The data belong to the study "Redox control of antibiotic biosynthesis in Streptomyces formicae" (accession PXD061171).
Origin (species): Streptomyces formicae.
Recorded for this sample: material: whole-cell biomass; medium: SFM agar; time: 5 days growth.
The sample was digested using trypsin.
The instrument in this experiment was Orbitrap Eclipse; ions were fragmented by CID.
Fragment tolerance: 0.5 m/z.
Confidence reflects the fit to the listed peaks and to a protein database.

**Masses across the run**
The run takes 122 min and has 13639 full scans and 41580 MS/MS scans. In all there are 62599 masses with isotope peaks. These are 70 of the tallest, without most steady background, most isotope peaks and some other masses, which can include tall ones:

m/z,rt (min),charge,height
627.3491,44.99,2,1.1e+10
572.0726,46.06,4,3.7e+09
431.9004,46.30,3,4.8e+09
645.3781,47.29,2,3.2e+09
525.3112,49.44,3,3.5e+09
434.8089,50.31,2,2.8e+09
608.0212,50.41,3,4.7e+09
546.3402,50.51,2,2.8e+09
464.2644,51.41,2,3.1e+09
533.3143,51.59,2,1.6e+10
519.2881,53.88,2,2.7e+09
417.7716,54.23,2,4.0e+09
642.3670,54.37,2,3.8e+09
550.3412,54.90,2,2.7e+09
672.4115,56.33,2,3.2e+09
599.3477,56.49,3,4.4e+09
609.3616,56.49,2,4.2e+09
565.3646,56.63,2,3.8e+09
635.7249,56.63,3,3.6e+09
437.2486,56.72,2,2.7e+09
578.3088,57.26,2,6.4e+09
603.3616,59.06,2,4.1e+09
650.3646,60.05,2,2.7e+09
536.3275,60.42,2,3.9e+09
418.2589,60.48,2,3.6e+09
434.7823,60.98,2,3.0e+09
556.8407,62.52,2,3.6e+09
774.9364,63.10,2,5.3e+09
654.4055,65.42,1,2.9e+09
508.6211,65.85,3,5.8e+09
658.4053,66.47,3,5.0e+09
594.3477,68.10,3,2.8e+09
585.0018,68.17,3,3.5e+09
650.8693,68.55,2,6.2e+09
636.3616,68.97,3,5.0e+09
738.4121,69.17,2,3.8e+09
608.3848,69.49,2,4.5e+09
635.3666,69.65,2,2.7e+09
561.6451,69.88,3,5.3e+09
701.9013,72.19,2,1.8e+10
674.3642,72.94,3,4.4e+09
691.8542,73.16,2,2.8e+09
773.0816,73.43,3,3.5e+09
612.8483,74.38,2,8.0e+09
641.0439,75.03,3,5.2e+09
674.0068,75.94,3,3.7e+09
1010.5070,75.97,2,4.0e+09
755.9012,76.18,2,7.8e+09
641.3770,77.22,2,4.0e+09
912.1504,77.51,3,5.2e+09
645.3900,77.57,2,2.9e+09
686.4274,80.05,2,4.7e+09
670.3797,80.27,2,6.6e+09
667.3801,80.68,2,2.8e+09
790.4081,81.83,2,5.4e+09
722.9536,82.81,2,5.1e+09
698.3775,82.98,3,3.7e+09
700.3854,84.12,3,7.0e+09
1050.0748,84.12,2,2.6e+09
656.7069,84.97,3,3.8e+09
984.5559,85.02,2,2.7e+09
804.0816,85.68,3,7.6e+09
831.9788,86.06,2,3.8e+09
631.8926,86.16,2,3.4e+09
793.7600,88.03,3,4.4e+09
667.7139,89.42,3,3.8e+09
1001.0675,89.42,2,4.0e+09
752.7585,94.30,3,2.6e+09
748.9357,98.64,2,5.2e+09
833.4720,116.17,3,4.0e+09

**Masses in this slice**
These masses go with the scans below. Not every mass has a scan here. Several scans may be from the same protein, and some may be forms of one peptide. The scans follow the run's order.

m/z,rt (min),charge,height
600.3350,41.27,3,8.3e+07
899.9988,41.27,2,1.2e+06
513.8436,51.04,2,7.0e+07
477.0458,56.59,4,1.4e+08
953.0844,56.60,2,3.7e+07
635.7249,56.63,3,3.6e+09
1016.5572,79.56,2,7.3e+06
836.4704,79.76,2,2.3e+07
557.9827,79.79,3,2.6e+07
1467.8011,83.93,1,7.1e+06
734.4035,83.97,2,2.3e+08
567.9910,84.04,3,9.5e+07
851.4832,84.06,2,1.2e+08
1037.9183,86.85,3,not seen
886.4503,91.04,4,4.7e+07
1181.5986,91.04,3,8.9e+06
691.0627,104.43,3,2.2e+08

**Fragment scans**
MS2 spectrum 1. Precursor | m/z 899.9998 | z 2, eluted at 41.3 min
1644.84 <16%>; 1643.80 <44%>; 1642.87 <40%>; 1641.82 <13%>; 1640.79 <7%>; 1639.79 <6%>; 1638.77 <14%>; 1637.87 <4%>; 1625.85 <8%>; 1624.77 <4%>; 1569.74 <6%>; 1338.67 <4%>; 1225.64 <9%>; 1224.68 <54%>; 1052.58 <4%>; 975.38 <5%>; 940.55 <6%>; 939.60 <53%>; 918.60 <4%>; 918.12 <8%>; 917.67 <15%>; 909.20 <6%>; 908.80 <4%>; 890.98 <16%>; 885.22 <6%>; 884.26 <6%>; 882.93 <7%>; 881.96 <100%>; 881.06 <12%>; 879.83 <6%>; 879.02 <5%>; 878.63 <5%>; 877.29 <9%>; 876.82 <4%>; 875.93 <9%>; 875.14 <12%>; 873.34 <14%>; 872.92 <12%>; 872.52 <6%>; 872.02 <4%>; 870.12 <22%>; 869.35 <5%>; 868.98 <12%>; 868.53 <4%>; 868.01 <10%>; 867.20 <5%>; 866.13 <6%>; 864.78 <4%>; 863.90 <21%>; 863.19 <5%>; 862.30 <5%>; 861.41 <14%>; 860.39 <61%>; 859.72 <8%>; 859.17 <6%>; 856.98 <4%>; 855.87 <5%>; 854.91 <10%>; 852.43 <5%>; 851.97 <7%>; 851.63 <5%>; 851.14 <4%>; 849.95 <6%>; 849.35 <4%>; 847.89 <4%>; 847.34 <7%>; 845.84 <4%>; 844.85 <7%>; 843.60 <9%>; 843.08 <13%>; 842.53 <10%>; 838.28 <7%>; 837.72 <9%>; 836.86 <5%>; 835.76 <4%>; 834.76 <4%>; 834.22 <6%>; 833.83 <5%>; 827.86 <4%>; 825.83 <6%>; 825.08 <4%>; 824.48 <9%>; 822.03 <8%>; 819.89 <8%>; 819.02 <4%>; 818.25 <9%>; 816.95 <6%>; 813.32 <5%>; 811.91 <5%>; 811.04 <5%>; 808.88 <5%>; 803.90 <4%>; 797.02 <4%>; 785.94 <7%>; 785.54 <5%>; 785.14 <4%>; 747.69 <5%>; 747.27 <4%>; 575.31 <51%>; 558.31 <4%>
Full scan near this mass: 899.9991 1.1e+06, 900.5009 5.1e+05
Marked peaks:
y6	575.31
y8 +GD	747.27
y9 +L	860.39
y10 +D	975.38
b2 +[+304.2071]-SK[+304.2071]	824.48
b3 +D	939.60
b4 +L	1052.58
b6 +GD	1224.68
b7 +N	1338.67
b11	1624.77
y6-NH3	558.31
y9-H2O	842.53
parent-H2O 2+	890.98
y9 M+1	861.41
b3 M+1	940.55
b6 M+1	1225.64
Sequence: [+304.2071]-SK[+304.2071]DLGDNAGSAR 0.98
Source protein: Aminopeptidase N (KY5_7107c, A0A291QL00)

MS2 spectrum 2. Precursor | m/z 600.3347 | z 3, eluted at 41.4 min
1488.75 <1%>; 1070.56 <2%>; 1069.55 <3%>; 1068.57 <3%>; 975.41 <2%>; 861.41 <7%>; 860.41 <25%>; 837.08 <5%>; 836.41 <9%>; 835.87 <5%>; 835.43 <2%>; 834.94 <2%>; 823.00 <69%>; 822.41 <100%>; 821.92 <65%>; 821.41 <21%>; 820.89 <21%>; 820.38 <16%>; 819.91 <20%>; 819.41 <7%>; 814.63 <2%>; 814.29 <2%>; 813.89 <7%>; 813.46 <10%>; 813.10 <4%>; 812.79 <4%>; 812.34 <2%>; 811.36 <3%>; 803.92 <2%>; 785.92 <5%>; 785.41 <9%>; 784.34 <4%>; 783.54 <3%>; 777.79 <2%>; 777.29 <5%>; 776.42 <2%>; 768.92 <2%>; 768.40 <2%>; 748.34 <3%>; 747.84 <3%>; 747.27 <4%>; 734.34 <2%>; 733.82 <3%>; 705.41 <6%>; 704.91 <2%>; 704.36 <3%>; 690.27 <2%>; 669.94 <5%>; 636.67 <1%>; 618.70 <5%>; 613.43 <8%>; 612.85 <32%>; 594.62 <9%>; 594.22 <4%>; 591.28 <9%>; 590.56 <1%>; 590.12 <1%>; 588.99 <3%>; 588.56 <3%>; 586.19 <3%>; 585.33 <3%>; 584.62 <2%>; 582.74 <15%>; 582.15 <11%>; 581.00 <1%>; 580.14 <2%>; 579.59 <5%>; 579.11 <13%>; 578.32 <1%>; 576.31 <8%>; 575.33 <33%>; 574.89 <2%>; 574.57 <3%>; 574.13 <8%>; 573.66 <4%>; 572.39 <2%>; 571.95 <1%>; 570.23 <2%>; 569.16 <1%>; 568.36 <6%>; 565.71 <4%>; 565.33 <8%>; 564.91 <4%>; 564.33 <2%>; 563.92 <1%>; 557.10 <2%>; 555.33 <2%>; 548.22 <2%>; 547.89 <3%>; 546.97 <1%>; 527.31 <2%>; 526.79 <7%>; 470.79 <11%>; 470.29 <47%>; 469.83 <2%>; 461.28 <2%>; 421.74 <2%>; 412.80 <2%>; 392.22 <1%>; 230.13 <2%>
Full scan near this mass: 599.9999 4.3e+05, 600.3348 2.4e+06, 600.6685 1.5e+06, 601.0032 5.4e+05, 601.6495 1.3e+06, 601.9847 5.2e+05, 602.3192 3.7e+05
Same neutral mass as scan 1, at another charge and at about the same time. Shared peaks include scan 1's y6, y8 and y9.
Marked peaks:
y6	575.33
y8 +GD	747.27
y9 +L	860.41
y11 2+ +K[+304.2071]D	704.36
b2 2+ +[+304.2071]-SK[+304.2071]	412.80
b4 2+ +DL	526.79
b6 2+ +GD	612.85
b7 2+ +N	669.94
b8 2+ +A	705.41
b9 2+ +G	733.82
b11 2+ +SA	813.10
b3 2+ or y11 3+	470.29
parent-H2O 3+	594.62
y6 M+1	576.31
y9 M+1	861.41
Sequence: [+304.2071]-SK[+304.2071]DLGDNAGSAR 0.99
Source protein: Aminopeptidase N (KY5_7107c, A0A291QL00)

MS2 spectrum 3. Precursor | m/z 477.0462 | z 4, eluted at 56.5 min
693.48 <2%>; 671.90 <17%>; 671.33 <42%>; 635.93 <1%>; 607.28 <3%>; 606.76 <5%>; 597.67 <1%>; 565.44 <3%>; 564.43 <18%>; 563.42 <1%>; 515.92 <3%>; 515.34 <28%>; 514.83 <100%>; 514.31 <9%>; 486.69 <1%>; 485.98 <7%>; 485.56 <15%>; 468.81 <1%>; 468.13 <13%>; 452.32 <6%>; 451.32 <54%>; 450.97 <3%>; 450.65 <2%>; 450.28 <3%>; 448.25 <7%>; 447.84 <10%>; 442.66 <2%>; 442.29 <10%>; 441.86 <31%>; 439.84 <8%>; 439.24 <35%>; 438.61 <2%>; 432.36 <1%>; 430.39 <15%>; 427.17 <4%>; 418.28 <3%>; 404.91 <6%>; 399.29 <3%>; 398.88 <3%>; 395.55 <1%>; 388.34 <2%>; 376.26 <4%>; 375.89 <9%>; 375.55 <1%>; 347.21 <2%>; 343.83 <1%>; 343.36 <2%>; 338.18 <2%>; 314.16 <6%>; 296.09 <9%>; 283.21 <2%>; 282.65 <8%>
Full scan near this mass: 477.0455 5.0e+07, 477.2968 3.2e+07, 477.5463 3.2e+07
Marked peaks:
y1 +K[+304.2071]	451.32
y2 +L	564.43
y2 2+	282.65
y5 2+ +PSE	439.24
b1 +[+304.2071]-Y	468.13
b4 2+ +AGK[+304.2071]	514.83
b7 2+ +PSE	671.33
y5-H2O 2+	430.39
y1 M+1	452.32
y2 M+1	565.44
Sequence: [+304.2071]-YAGK[+304.2071]PSELK[+304.2071] 0.99
Source protein: Aminopeptidase N (KY5_7107c, A0A291QL00)

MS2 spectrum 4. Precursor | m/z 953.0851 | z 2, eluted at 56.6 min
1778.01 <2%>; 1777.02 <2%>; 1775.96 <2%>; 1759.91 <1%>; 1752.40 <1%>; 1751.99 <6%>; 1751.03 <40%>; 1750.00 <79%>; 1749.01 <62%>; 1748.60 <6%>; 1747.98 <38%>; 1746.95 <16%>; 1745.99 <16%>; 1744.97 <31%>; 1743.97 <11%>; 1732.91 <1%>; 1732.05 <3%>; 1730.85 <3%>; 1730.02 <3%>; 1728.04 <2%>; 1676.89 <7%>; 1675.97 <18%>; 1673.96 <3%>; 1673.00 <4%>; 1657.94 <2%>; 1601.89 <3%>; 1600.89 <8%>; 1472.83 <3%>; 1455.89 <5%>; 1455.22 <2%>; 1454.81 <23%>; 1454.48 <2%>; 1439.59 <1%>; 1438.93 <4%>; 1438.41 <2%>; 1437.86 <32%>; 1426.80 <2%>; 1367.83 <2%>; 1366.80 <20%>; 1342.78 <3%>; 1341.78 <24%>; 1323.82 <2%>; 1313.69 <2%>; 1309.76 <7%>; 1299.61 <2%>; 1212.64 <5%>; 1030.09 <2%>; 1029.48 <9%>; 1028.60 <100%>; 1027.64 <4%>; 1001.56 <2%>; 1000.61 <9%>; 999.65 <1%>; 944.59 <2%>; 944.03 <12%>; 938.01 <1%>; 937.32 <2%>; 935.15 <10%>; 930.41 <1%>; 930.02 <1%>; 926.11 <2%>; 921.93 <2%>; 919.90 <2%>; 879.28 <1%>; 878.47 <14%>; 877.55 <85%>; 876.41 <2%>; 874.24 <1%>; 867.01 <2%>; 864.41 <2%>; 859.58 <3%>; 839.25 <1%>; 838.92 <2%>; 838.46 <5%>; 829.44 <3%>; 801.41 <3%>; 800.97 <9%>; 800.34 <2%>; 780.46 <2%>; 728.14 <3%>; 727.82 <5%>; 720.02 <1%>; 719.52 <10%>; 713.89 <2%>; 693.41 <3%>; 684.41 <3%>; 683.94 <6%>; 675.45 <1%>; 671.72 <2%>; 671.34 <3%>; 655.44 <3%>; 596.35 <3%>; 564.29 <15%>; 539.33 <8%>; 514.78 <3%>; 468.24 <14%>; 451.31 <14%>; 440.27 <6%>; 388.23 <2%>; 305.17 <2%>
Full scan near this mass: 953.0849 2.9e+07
The same neutral mass as scan 3, in a different charge state and at about the same time. Recurring here: that scan's b1, b4 2+, b7 2+, y1 and y2.
Marked peaks:
y1 +K[+304.2071]	451.31
y2 +L	564.29
y3 +E	693.41
y5 +PS	877.55
y6 +K[+304.2071]	1309.76
y6 2+	655.44
y7 +G	1366.80
y7 2+	683.94
y8 +A	1437.86
y8 2+	719.52
b1 +[+304.2071]-Y	468.24
b2 +A	539.33
b3 +G	596.35
b4 +K[+304.2071]	1028.60
b4 2+	514.78
b6 +PS	1212.64
b7 +E	1341.78
b7 2+	671.34
b8 +L	1454.81
y5-H2O	859.58
a1	440.27
a4	1000.61
a8	1426.80
parent-H2O 2+	944.03
y5 M+1	878.47
b4 M+1	1029.48
b7 M+1	1342.78
y7 M+1	1367.83
Sequence: [+304.2071]-YAGK[+304.2071]PSELK[+304.2071] 0.99
Source protein: Aminopeptidase N (KY5_7107c, A0A291QL00)

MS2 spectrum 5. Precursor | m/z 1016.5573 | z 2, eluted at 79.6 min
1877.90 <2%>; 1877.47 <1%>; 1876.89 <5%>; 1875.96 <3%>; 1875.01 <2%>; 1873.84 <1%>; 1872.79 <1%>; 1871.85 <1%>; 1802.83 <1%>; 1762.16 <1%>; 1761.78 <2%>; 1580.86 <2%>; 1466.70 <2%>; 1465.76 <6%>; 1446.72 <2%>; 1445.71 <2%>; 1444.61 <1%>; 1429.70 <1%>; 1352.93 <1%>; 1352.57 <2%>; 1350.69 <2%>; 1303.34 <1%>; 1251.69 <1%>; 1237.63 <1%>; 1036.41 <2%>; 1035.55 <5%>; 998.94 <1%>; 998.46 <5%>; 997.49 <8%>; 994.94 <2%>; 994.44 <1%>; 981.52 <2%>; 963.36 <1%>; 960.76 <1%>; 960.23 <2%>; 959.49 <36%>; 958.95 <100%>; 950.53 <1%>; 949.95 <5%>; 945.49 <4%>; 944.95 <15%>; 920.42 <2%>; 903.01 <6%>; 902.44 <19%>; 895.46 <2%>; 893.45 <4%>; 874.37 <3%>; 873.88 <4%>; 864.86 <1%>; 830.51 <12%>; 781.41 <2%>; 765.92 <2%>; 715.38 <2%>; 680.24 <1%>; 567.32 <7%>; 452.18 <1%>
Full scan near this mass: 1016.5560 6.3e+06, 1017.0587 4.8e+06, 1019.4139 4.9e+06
Marked peaks:
y7	1035.55
y11	1465.76
y12 +D	1580.86
b2 +[+304.2071]-FD	567.32
b6	997.49
b7 2+ +K[+304.2071]	715.38
b8 2+ +T	765.92
b9 2+ +E	830.51
b10 2+ +S	873.88
b11 2+ +G	902.44
b12 2+ +L	958.95
b11-H2O 2+	893.45
b6 M+1	998.46
y7 M+1	1036.41
y11 M+1	1466.70
Sequence: [+304.2071]-FDITTDK[+304.2071]TESGLP 0.99
Source protein: Aminopeptidase N (KY5_7107c, A0A291QL00)

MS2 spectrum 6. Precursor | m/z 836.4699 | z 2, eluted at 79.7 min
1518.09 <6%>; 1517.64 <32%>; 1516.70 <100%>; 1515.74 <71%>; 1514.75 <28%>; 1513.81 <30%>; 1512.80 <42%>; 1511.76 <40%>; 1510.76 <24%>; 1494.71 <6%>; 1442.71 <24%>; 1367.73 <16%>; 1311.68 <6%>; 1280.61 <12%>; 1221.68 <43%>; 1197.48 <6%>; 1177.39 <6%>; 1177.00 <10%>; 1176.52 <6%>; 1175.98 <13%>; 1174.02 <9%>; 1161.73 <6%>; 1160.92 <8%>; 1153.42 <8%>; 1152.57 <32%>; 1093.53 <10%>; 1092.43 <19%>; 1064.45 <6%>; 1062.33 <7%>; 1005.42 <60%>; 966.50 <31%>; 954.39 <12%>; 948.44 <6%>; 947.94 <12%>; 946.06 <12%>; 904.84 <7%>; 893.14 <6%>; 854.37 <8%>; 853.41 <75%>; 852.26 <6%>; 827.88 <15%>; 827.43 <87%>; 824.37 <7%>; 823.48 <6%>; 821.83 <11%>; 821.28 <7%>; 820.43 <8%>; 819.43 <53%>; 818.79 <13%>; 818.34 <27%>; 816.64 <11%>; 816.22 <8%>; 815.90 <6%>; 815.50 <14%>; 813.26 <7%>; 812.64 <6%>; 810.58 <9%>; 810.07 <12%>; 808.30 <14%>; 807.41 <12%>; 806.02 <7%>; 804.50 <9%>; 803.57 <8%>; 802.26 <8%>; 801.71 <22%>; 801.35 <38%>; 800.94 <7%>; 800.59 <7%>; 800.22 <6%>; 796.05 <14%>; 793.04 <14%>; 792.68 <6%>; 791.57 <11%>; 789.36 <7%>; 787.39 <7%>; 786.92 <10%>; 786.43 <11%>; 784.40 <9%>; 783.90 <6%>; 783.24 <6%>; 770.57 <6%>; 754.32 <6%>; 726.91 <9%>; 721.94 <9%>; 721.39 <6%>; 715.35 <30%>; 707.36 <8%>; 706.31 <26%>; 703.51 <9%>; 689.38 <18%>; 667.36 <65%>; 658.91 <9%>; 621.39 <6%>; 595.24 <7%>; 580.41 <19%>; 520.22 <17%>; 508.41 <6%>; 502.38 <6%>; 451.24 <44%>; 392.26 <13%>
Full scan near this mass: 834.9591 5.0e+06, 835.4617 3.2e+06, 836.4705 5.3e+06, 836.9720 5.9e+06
Marked peaks:
y1 +K[+304.2071]	451.24
y2 +E	580.41
y3 +S	667.36
y4 +W	853.41
y5 +L	966.50
y6 +W	1152.57
y7 +Q	1280.61
b1 +[+304.2071]-S	392.26
b2 +Q	520.22
b3 +W	706.31
b4 +L	819.43
b5 +W	1005.42
b6 +S	1092.43
b7 +E	1221.68
y5-H2O	948.44
b2-H2O	502.38
b3-NH3	689.38
b4-H2O	801.35
parent-H2O 2+	827.43
b3 M+1	707.36
b4 M+1	820.43
y4 M+1	854.37
b6 M+1	1093.53
y6 M+1	1153.42
Sequence: [+304.2071]-SQWLWSEK[+304.2071] 0.99
Source protein: Aminopeptidase N (KY5_7107c, A0A291QL00)

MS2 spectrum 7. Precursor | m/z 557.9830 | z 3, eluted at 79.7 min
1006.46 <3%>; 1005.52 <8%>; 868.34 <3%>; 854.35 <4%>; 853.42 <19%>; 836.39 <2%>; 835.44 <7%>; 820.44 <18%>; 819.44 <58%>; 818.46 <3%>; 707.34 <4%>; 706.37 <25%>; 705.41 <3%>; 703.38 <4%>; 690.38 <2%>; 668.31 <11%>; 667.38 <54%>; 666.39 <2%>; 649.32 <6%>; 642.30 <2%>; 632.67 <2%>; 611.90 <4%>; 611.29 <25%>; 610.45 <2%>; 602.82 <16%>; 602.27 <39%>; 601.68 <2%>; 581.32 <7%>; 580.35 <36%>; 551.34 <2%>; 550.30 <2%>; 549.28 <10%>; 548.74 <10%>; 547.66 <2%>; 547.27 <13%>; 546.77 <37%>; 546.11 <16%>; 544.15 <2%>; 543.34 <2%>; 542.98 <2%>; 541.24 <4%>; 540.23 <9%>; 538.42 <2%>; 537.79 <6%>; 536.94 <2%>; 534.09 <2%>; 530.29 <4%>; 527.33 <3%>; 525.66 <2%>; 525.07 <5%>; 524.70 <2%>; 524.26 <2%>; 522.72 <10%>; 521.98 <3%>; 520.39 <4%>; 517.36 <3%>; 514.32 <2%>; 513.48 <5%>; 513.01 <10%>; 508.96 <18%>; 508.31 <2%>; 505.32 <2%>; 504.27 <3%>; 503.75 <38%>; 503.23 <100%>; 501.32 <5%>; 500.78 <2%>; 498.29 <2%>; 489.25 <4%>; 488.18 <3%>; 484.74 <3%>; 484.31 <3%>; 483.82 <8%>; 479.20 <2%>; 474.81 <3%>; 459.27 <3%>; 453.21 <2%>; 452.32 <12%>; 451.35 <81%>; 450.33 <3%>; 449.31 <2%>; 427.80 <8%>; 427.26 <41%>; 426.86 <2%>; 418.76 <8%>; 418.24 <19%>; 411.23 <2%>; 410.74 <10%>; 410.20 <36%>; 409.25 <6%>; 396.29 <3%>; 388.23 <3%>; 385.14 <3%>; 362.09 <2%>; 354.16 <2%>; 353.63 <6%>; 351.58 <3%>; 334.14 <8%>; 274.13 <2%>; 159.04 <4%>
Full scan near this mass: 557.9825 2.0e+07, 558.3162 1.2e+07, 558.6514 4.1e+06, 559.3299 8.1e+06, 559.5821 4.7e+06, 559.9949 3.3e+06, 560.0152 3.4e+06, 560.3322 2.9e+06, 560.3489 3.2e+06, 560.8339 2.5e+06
Same neutral mass as scan 6, in a different charge state and at about the same time. Shared peaks include that scan's b2, b3, b4, b5, y1, y2, y3 and y4.
Marked peaks:
y1 +K[+304.2071]	451.35
y2 +E	580.35
y3 +S	667.38
y4 +W	853.42
y4 2+	427.26
y5 2+ +L	483.82
b2 +[+304.2071]-SQ	520.39
b3 +W	706.37
b4 +L	819.44
b4 2+	410.20
b5 +W	1005.52
b5 2+	503.23
b6 2+ +S	546.77
b7 2+ +E	611.29
y4-H2O 2+	418.24
b7-H2O 2+	602.27
imm. W	159.04
y1 M+1	452.32
y2 M+1	581.32
y3 M+1	668.31
b3 M+1	707.34
b4 M+1	820.44
y4 M+1	854.35
b5 M+1	1006.46
Sequence: [+304.2071]-SQWLWSEK[+304.2071] 0.99
Source protein: Aminopeptidase N (KY5_7107c, A0A291QL00)

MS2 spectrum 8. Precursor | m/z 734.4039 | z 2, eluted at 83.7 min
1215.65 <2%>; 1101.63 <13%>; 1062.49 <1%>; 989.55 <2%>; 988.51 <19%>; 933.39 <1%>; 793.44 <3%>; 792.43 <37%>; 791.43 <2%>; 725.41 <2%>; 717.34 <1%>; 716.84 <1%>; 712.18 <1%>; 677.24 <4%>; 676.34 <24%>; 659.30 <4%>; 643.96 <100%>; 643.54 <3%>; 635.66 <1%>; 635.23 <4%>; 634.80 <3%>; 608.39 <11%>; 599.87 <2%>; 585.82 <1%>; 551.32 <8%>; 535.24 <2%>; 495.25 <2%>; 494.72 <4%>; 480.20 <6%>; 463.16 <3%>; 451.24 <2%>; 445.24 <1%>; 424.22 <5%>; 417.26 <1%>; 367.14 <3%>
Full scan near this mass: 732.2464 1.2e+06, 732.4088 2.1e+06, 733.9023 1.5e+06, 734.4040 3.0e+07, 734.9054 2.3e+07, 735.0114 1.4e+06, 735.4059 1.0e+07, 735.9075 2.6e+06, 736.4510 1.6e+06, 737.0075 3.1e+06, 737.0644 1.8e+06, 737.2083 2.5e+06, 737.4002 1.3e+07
Marked peaks:
y3 +NAY	367.14
y4 +L	480.20
y6 +PV	676.34
b2 +[+304.2071]-TE	535.24
b5 +SGL	792.43
b7 +PV	988.51
b8 +L	1101.63
b9 +N	1215.65
y4-NH3	463.16
y6-NH3	659.30
parent-H2O 2+	725.41
y6 M+1	677.24
b5 M+1	793.44
b7 M+1	989.55
Sequence: [+304.2071]-TESGLPVLNAY 0.99
Source protein: Aminopeptidase N (KY5_7107c, A0A291QL00)

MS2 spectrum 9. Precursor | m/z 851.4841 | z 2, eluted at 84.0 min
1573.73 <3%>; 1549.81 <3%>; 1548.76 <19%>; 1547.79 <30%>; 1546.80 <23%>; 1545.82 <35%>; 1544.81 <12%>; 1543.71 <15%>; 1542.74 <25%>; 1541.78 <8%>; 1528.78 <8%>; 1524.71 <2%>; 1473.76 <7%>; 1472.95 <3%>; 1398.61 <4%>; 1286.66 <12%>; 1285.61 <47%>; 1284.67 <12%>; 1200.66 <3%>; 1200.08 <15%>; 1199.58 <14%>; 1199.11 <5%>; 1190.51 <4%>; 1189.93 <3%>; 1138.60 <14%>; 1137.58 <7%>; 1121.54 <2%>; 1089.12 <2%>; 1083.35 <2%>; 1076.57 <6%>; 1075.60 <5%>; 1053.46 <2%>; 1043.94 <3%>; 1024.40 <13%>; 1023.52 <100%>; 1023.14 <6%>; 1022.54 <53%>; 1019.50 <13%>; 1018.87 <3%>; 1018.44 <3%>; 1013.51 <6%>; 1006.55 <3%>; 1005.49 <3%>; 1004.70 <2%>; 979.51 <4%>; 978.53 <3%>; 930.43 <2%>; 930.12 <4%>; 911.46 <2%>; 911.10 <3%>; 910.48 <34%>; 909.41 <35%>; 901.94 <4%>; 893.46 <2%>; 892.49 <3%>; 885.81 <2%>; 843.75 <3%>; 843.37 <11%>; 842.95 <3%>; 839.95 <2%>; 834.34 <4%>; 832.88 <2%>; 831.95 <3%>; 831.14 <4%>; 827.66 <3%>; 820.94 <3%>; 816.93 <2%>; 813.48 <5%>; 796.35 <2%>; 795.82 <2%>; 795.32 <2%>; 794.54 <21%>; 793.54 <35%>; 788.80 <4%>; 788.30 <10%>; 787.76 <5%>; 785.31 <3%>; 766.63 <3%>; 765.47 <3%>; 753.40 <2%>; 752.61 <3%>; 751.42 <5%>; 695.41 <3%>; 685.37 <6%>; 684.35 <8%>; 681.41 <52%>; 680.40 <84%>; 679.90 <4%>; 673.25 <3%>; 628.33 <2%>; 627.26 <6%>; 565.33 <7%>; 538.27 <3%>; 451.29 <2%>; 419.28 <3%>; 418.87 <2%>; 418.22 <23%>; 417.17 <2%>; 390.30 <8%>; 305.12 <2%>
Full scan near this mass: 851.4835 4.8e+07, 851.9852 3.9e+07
Marked peaks:
y3 +NQR	417.17
y5 +PI	627.26
y6 +G	684.35
y8 +PQ	909.41
y9 +L	1022.54
y10 +D	1137.58
y11 +F	1284.67
b1 +[+304.2071]-L	418.22
b2 +F	565.33
b3 +D	680.40
b4 +L	793.54
b6 +PQ	1018.44
b7 +G	1075.60
b9 +PI	1285.61
y8-NH3	892.49
y9-NH3	1005.49
a1	390.30
a4	765.47
parent-NH3 2+	843.37
y5 M+1	628.33
b4 M+1	794.54
b9 M+1	1286.66
Sequence: [+304.2071]-LFDLPQGPINQR 0.99
Source protein: NADH-quinone oxidoreductase subunit D (nuoD, A0A291QD97)

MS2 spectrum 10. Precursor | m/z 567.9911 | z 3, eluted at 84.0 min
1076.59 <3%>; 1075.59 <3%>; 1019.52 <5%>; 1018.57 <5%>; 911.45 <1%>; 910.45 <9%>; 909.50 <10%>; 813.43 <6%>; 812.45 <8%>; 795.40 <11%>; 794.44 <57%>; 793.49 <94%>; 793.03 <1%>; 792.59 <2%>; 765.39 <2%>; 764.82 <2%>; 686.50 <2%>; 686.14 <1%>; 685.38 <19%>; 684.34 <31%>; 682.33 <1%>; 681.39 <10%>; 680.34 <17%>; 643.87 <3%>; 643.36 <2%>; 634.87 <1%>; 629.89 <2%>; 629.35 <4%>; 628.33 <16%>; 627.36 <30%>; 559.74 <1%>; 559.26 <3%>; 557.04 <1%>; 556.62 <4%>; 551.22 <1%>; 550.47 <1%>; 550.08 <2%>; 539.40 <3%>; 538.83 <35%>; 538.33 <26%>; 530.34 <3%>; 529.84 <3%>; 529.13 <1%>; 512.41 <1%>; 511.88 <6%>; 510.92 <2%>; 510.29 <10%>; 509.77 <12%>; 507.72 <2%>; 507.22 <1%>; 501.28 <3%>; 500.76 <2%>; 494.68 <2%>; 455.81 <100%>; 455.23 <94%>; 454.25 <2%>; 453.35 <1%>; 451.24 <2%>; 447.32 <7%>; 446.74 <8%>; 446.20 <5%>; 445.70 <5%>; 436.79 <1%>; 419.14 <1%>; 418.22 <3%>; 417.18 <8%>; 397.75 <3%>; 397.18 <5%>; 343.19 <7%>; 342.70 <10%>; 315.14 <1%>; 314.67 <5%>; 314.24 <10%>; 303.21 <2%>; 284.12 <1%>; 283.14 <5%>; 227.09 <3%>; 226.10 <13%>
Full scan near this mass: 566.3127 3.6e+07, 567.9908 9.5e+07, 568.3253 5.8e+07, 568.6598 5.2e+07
The same neutral mass as scan 9, in a different charge state and at about the same time. Shared peaks include scan 9's b3, b4, b6, b7, y3, y5, y6 and y8.
Marked peaks:
y3 +NQR	417.18
y4 +I	530.34
y5 +P	627.36
y5 2+	314.24
y6 +G	684.34
y6 2+	342.70
y7 +Q	812.45
y8 +P	909.50
y8 2+	455.23
y9 2+ +L	511.88
b3 +[+304.2071]-LFD	680.34
b4 +L	793.49
b6 +PQ	1018.57
b6 2+	509.77
b7 +G	1075.59
b7 2+	538.33
b6-H2O 2+	500.76
y8-NH3 2+ or y8-H2O 2+	446.74
y5 M+1	628.33
b4 M+1	794.44
Sequence: [+304.2071]-LFDLPQGPINQR 0.99
Source protein: NADH-quinone oxidoreductase subunit D (nuoD, A0A291QD97)

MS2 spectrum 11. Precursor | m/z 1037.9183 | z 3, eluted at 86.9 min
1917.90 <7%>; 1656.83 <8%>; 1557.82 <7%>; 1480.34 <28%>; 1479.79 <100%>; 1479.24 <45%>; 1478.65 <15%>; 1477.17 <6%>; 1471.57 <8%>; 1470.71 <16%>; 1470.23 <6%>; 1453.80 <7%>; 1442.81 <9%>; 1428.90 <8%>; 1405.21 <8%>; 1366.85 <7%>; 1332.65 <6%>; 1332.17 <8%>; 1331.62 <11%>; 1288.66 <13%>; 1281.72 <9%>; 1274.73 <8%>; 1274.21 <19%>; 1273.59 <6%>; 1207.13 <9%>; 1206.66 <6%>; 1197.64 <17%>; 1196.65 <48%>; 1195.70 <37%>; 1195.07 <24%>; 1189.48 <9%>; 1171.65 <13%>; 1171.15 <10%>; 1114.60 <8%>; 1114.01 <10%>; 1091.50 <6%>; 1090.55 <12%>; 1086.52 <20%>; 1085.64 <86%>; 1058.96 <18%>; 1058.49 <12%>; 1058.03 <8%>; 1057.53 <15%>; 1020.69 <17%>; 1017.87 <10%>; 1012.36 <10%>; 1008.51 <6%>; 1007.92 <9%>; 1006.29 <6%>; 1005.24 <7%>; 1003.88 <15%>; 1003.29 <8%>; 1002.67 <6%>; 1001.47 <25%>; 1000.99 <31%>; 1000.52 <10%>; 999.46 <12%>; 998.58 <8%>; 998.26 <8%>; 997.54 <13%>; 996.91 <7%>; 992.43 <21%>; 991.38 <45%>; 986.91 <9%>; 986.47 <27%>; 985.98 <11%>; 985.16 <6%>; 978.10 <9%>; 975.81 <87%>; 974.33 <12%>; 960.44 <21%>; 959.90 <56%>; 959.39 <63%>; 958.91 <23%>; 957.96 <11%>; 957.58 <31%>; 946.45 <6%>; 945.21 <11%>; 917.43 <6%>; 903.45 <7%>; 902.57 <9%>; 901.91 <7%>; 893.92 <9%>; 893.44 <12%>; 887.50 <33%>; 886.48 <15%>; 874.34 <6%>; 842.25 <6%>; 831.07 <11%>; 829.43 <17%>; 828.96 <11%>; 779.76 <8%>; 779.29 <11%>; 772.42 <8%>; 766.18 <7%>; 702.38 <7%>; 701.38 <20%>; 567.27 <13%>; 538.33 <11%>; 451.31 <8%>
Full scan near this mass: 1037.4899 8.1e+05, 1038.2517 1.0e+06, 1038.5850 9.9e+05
Relative to scan 5, the neutral mass is about 1079.63 Da heavier. Recurring here: scan 5's b2, b6, b8 2+, b10 2+, b11 2+ and b12 2+.
Marked peaks:
y1 +K[+304.2071]	451.31
y2 +S	538.33
y3 +Y	701.38
y4 +A	772.42
y5 +N	886.48
y6 +L	999.46
y8 +PV	1195.70
y13 2+	842.25
y14 2+ +K[+304.2071]	1058.03
y18 2+	1273.59
y19 3+ +D	887.50
b2 +[+304.2071]-FD	567.27
b6	997.54
b8 2+ +K[+304.2071]T	766.18
b10 2+ +ES	874.34
b11 2+ +G	902.57
b12 2+ +L	959.39
b13 2+ +P	1007.92
b15 2+ +VL	1114.01
b16 2+ +N	1171.15
b17 2+ +A	1206.66
b19 2+ +YS	1331.62
b11-H2O 2+	893.44
y3 M+1	702.38
y6 M+1	1000.52
Sequence: [+304.2071]-FDITTDK[+304.2071]TESGLPVLNAYSK[+304.2071] 0.90
Source protein: Aminopeptidase N (KY5_7107c, A0A291QL00)

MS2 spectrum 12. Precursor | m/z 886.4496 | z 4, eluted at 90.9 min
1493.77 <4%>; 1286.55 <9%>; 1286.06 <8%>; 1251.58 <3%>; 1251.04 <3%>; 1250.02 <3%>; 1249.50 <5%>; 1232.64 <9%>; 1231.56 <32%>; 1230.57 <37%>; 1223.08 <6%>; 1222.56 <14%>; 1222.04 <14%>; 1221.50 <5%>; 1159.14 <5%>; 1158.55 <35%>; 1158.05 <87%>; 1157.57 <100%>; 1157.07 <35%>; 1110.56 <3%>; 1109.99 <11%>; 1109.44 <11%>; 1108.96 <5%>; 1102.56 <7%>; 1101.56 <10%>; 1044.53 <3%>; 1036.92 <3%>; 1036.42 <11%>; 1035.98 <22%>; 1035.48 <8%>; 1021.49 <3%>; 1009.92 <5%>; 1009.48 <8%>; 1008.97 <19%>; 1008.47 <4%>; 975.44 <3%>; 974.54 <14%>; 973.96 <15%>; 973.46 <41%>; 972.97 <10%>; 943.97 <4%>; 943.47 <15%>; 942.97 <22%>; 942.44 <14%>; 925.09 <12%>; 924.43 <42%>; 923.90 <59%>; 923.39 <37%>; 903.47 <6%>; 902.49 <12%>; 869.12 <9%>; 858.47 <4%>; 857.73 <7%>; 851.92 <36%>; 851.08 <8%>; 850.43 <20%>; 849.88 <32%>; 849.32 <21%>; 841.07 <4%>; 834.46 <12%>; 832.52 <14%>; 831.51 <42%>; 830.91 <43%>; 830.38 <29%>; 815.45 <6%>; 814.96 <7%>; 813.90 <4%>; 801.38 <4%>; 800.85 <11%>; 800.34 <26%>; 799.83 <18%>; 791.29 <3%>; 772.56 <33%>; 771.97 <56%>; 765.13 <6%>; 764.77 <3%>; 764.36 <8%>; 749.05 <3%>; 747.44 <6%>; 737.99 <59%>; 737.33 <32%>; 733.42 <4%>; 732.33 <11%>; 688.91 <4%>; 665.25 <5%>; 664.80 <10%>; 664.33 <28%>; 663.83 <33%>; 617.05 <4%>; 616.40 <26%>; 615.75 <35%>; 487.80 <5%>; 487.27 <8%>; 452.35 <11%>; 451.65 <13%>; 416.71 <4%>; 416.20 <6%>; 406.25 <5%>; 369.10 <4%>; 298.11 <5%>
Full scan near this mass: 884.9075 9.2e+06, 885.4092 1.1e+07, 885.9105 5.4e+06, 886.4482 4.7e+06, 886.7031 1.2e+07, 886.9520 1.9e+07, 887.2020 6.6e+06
Marked peaks:
y9 2+	663.83
y10 2+ +F	737.33
y11 2+ +W	830.38
y12 2+ +W	923.39
y13 2+ +V	972.97
y14 2+ +A	1008.97
y17 2+ +PEA	1157.07
y17 3+	771.97
y18 2+ +E	1222.04
b1 +[+304.2071]-T	406.25
b5	732.33
b6 +V	831.51
b7 +A	902.49
b9 +AQ	1101.56
b10 +E	1230.57
b13 2+ +PEA	764.36
b14 2+ +A	800.34
b15 2+ +V	849.88
b16 2+ +W	942.97
b18 2+ +WF	1109.44
b19 2+ +P	1158.05
b10 2+ or y8 2+	615.75
b5 M+1	733.42
b6 M+1	832.52
b7 M+1	903.47
b9 M+1	1102.56
b10 M+1	1231.56
Sequence: [+304.2071]-TPDGGVAAQEPEAAVWWFPSNDHPLDK[+304.2071] 0.99
Source protein: Aminopeptidase N (KY5_7107c, A0A291QL00)

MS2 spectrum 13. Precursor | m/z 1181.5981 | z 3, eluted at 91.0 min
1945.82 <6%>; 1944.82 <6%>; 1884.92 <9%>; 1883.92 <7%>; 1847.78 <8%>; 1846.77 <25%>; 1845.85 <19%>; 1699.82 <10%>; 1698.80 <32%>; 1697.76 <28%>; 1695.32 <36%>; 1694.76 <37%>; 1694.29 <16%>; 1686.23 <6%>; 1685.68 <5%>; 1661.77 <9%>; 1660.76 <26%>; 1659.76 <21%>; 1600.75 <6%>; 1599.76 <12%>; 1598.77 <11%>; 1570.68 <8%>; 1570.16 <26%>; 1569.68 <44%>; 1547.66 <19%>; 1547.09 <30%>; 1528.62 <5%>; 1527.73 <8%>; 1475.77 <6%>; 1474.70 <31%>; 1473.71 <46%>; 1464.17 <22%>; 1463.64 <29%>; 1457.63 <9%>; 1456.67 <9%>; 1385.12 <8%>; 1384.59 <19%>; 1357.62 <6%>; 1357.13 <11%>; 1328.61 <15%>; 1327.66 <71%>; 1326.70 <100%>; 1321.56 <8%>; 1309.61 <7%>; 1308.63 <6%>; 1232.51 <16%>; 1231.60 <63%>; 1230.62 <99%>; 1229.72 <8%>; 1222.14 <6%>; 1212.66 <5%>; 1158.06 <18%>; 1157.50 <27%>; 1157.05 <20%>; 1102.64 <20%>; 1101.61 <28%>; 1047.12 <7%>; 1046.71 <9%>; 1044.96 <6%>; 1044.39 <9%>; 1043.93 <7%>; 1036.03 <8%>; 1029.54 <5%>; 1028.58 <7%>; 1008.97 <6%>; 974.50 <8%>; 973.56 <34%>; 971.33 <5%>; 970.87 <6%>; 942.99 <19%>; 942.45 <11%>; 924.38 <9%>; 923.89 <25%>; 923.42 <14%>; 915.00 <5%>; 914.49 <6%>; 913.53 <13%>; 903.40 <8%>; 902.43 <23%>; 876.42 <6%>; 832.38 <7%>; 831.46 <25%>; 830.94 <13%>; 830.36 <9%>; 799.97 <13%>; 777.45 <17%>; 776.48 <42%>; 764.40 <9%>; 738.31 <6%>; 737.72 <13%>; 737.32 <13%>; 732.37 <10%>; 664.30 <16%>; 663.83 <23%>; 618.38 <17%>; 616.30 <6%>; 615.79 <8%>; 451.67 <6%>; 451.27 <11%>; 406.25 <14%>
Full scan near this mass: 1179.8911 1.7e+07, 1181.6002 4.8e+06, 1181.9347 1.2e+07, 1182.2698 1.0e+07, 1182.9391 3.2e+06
The same neutral mass as scan 12, at another charge and at about the same time. Recurring here: scan 12's b13 2+, b14 2+, y9 2+, y10 2+, y11 2+, y12 2+, y14 2+ and y17 2+.
Marked peaks:
y1 +K[+304.2071]	451.27
y4 +PLD	776.48
y5 +H	913.53
y6 +D	1028.58
y8 +SN	1229.72
y9 +P	1326.70
y9 2+	663.83
y10 +F	1473.71
y10 2+	737.32
y11 +W	1659.76
y11 2+	830.36
y12 +W	1845.85
y12 2+	923.42
y14 2+ +AV	1008.97
y15 2+ +A	1044.39
y17 2+ +PE	1157.05
y21 2+	1357.13
y24 2+ +GGV	1463.64
y26 2+ +PD	1569.68
y26 3+	1046.71
b1 +[+304.2071]-T	406.25
b3 +PD	618.38
b5 +GG	732.37
b6 +V	831.46
b7 +A	902.43
b8 +A	973.56
b9 +Q	1101.61
b10 +E	1230.62
b12 +PE	1456.67
b13 +A	1527.73
b13 2+	764.40
b14 +A	1598.77
b14 2+	799.97
b15 +V	1697.76
b16 +W	1883.92
b16 2+	942.45
b23 2+	1384.59
b26 2+ +PLD	1547.09
y9-H2O	1308.63
b10 2+ or y8 2+	615.79
y4 M+1	777.45
b6 M+1	832.38
b7 M+1	903.40
y5 M+1	914.49
b8 M+1	974.50
y6 M+1	1029.54
b9 M+1	1102.64
b10 M+1	1231.60
b12 M+1	1457.63
y10 M+1	1474.70
b13 M+1	1528.62
b14 M+1	1599.76
y11 M+1	1660.76
b15 M+1	1698.80
y12 M+1	1846.77
b16 M+1	1884.92
Sequence: [+304.2071]-TPDGGVAAQEPEAAVWWFPSNDHPLDK[+304.2071] 0.99
Source protein: Aminopeptidase N (KY5_7107c, A0A291QL00)

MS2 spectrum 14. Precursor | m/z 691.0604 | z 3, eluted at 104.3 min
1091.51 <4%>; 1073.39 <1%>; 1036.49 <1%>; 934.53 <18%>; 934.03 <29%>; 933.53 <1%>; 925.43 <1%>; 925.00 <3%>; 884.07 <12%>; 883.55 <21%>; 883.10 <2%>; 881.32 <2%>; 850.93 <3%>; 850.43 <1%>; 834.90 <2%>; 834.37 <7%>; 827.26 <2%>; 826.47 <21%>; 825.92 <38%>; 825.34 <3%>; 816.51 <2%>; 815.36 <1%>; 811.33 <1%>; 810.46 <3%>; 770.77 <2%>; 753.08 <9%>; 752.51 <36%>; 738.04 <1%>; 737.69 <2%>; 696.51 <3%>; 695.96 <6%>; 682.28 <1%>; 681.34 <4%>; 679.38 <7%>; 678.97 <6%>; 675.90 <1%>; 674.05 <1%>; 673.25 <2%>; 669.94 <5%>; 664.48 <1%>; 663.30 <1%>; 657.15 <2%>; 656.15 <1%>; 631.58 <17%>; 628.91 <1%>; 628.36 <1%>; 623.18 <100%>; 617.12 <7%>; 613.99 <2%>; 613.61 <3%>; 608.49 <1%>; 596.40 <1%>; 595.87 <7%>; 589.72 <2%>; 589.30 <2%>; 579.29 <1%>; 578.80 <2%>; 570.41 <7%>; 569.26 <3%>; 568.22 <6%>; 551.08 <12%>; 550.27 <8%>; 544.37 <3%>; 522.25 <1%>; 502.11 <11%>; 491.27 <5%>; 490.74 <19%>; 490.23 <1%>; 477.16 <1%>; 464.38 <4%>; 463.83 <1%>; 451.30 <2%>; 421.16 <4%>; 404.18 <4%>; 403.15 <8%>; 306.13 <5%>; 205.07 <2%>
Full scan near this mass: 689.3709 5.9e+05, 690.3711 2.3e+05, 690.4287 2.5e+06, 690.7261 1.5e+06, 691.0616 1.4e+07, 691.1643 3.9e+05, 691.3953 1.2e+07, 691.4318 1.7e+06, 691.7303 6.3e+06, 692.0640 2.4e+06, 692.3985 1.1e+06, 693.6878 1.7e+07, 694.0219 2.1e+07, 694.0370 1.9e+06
Marked peaks:
y1 +W	205.07
y2 +T	306.13
y3 +D	421.16
y4 +F	568.22
y5 +L	681.34
y6 +E	810.46
y9 +PLA	1091.51
y12 2+ +SGK[+304.2071]	834.37
b2 +[+304.2071]-VS	491.27
b4 2+ +GK[+304.2071]	490.74
b6 2+ +PL	595.87
b7 2+ +A	631.58
b8 2+ +E	695.96
b9 2+ +L	752.51
b10 2+ +F	825.92
b11 2+ +D	883.55
b12 2+ +T	934.03
y3-H2O	403.15
y4-H2O	550.27
y5 M+1	682.28
y6 M+1	811.33
Sequence: [+304.2071]-VSGK[+304.2071]PLAELFDTW 0.99
Source protein: Aminopeptidase N (KY5_7107c, A0A291QL00)

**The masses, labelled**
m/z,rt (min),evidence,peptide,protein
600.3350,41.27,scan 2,[+304.2071]-SK[+304.2071]DLGDNAGSAR,Aminopeptidase N (A0A291QL00)
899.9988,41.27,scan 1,[+304.2071]-SK[+304.2071]DLGDNAGSAR,Aminopeptidase N (A0A291QL00)
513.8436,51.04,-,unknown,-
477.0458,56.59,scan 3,[+304.2071]-YAGK[+304.2071]PSELK[+304.2071],Aminopeptidase N (A0A291QL00)
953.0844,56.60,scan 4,[+304.2071]-YAGK[+304.2071]PSELK[+304.2071],Aminopeptidase N (A0A291QL00)
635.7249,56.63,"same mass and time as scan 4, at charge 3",[+304.2071]-YAGK[+304.2071]PSELK[+304.2071],Aminopeptidase N (A0A291QL00)
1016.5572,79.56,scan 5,[+304.2071]-FDITTDK[+304.2071]TESGLP,Aminopeptidase N (A0A291QL00)
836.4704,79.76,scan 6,[+304.2071]-SQWLWSEK[+304.2071],Aminopeptidase N (A0A291QL00)
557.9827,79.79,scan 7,[+304.2071]-SQWLWSEK[+304.2071],Aminopeptidase N (A0A291QL00)
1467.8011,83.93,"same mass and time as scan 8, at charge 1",[+304.2071]-TESGLPVLNAY,Aminopeptidase N (A0A291QL00)
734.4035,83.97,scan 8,[+304.2071]-TESGLPVLNAY,Aminopeptidase N (A0A291QL00)
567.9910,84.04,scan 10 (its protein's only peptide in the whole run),[+304.2071]-LFDLPQGPINQR,nuoD (rests on one peptide)
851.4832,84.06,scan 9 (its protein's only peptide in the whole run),[+304.2071]-LFDLPQGPINQR,nuoD (rests on one peptide)
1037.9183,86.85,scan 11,[+304.2071]-FDITTDK[+304.2071]TESGLPVLNAYSK[+304.2071],Aminopeptidase N (A0A291QL00)
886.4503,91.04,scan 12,[+304.2071]-TPDGGVAAQEPEAAVWWFPSNDHPLDK[+304.2071],Aminopeptidase N (A0A291QL00)
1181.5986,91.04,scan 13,[+304.2071]-TPDGGVAAQEPEAAVWWFPSNDHPLDK[+304.2071],Aminopeptidase N (A0A291QL00)
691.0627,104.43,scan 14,[+304.2071]-VSGK[+304.2071]PLAELFDTW,Aminopeptidase N (A0A291QL00)

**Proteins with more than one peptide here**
- Scans 1, 2, 3, 4, 5, 6, 7, 8, 11, 12, 13 and 14: 8 peptides of Aminopeptidase N (KY5_7107c, A0A291QL00). These scans cover residues 129-137, 147-173, 226-255, 346-353 and 442-454 of its 505 residues.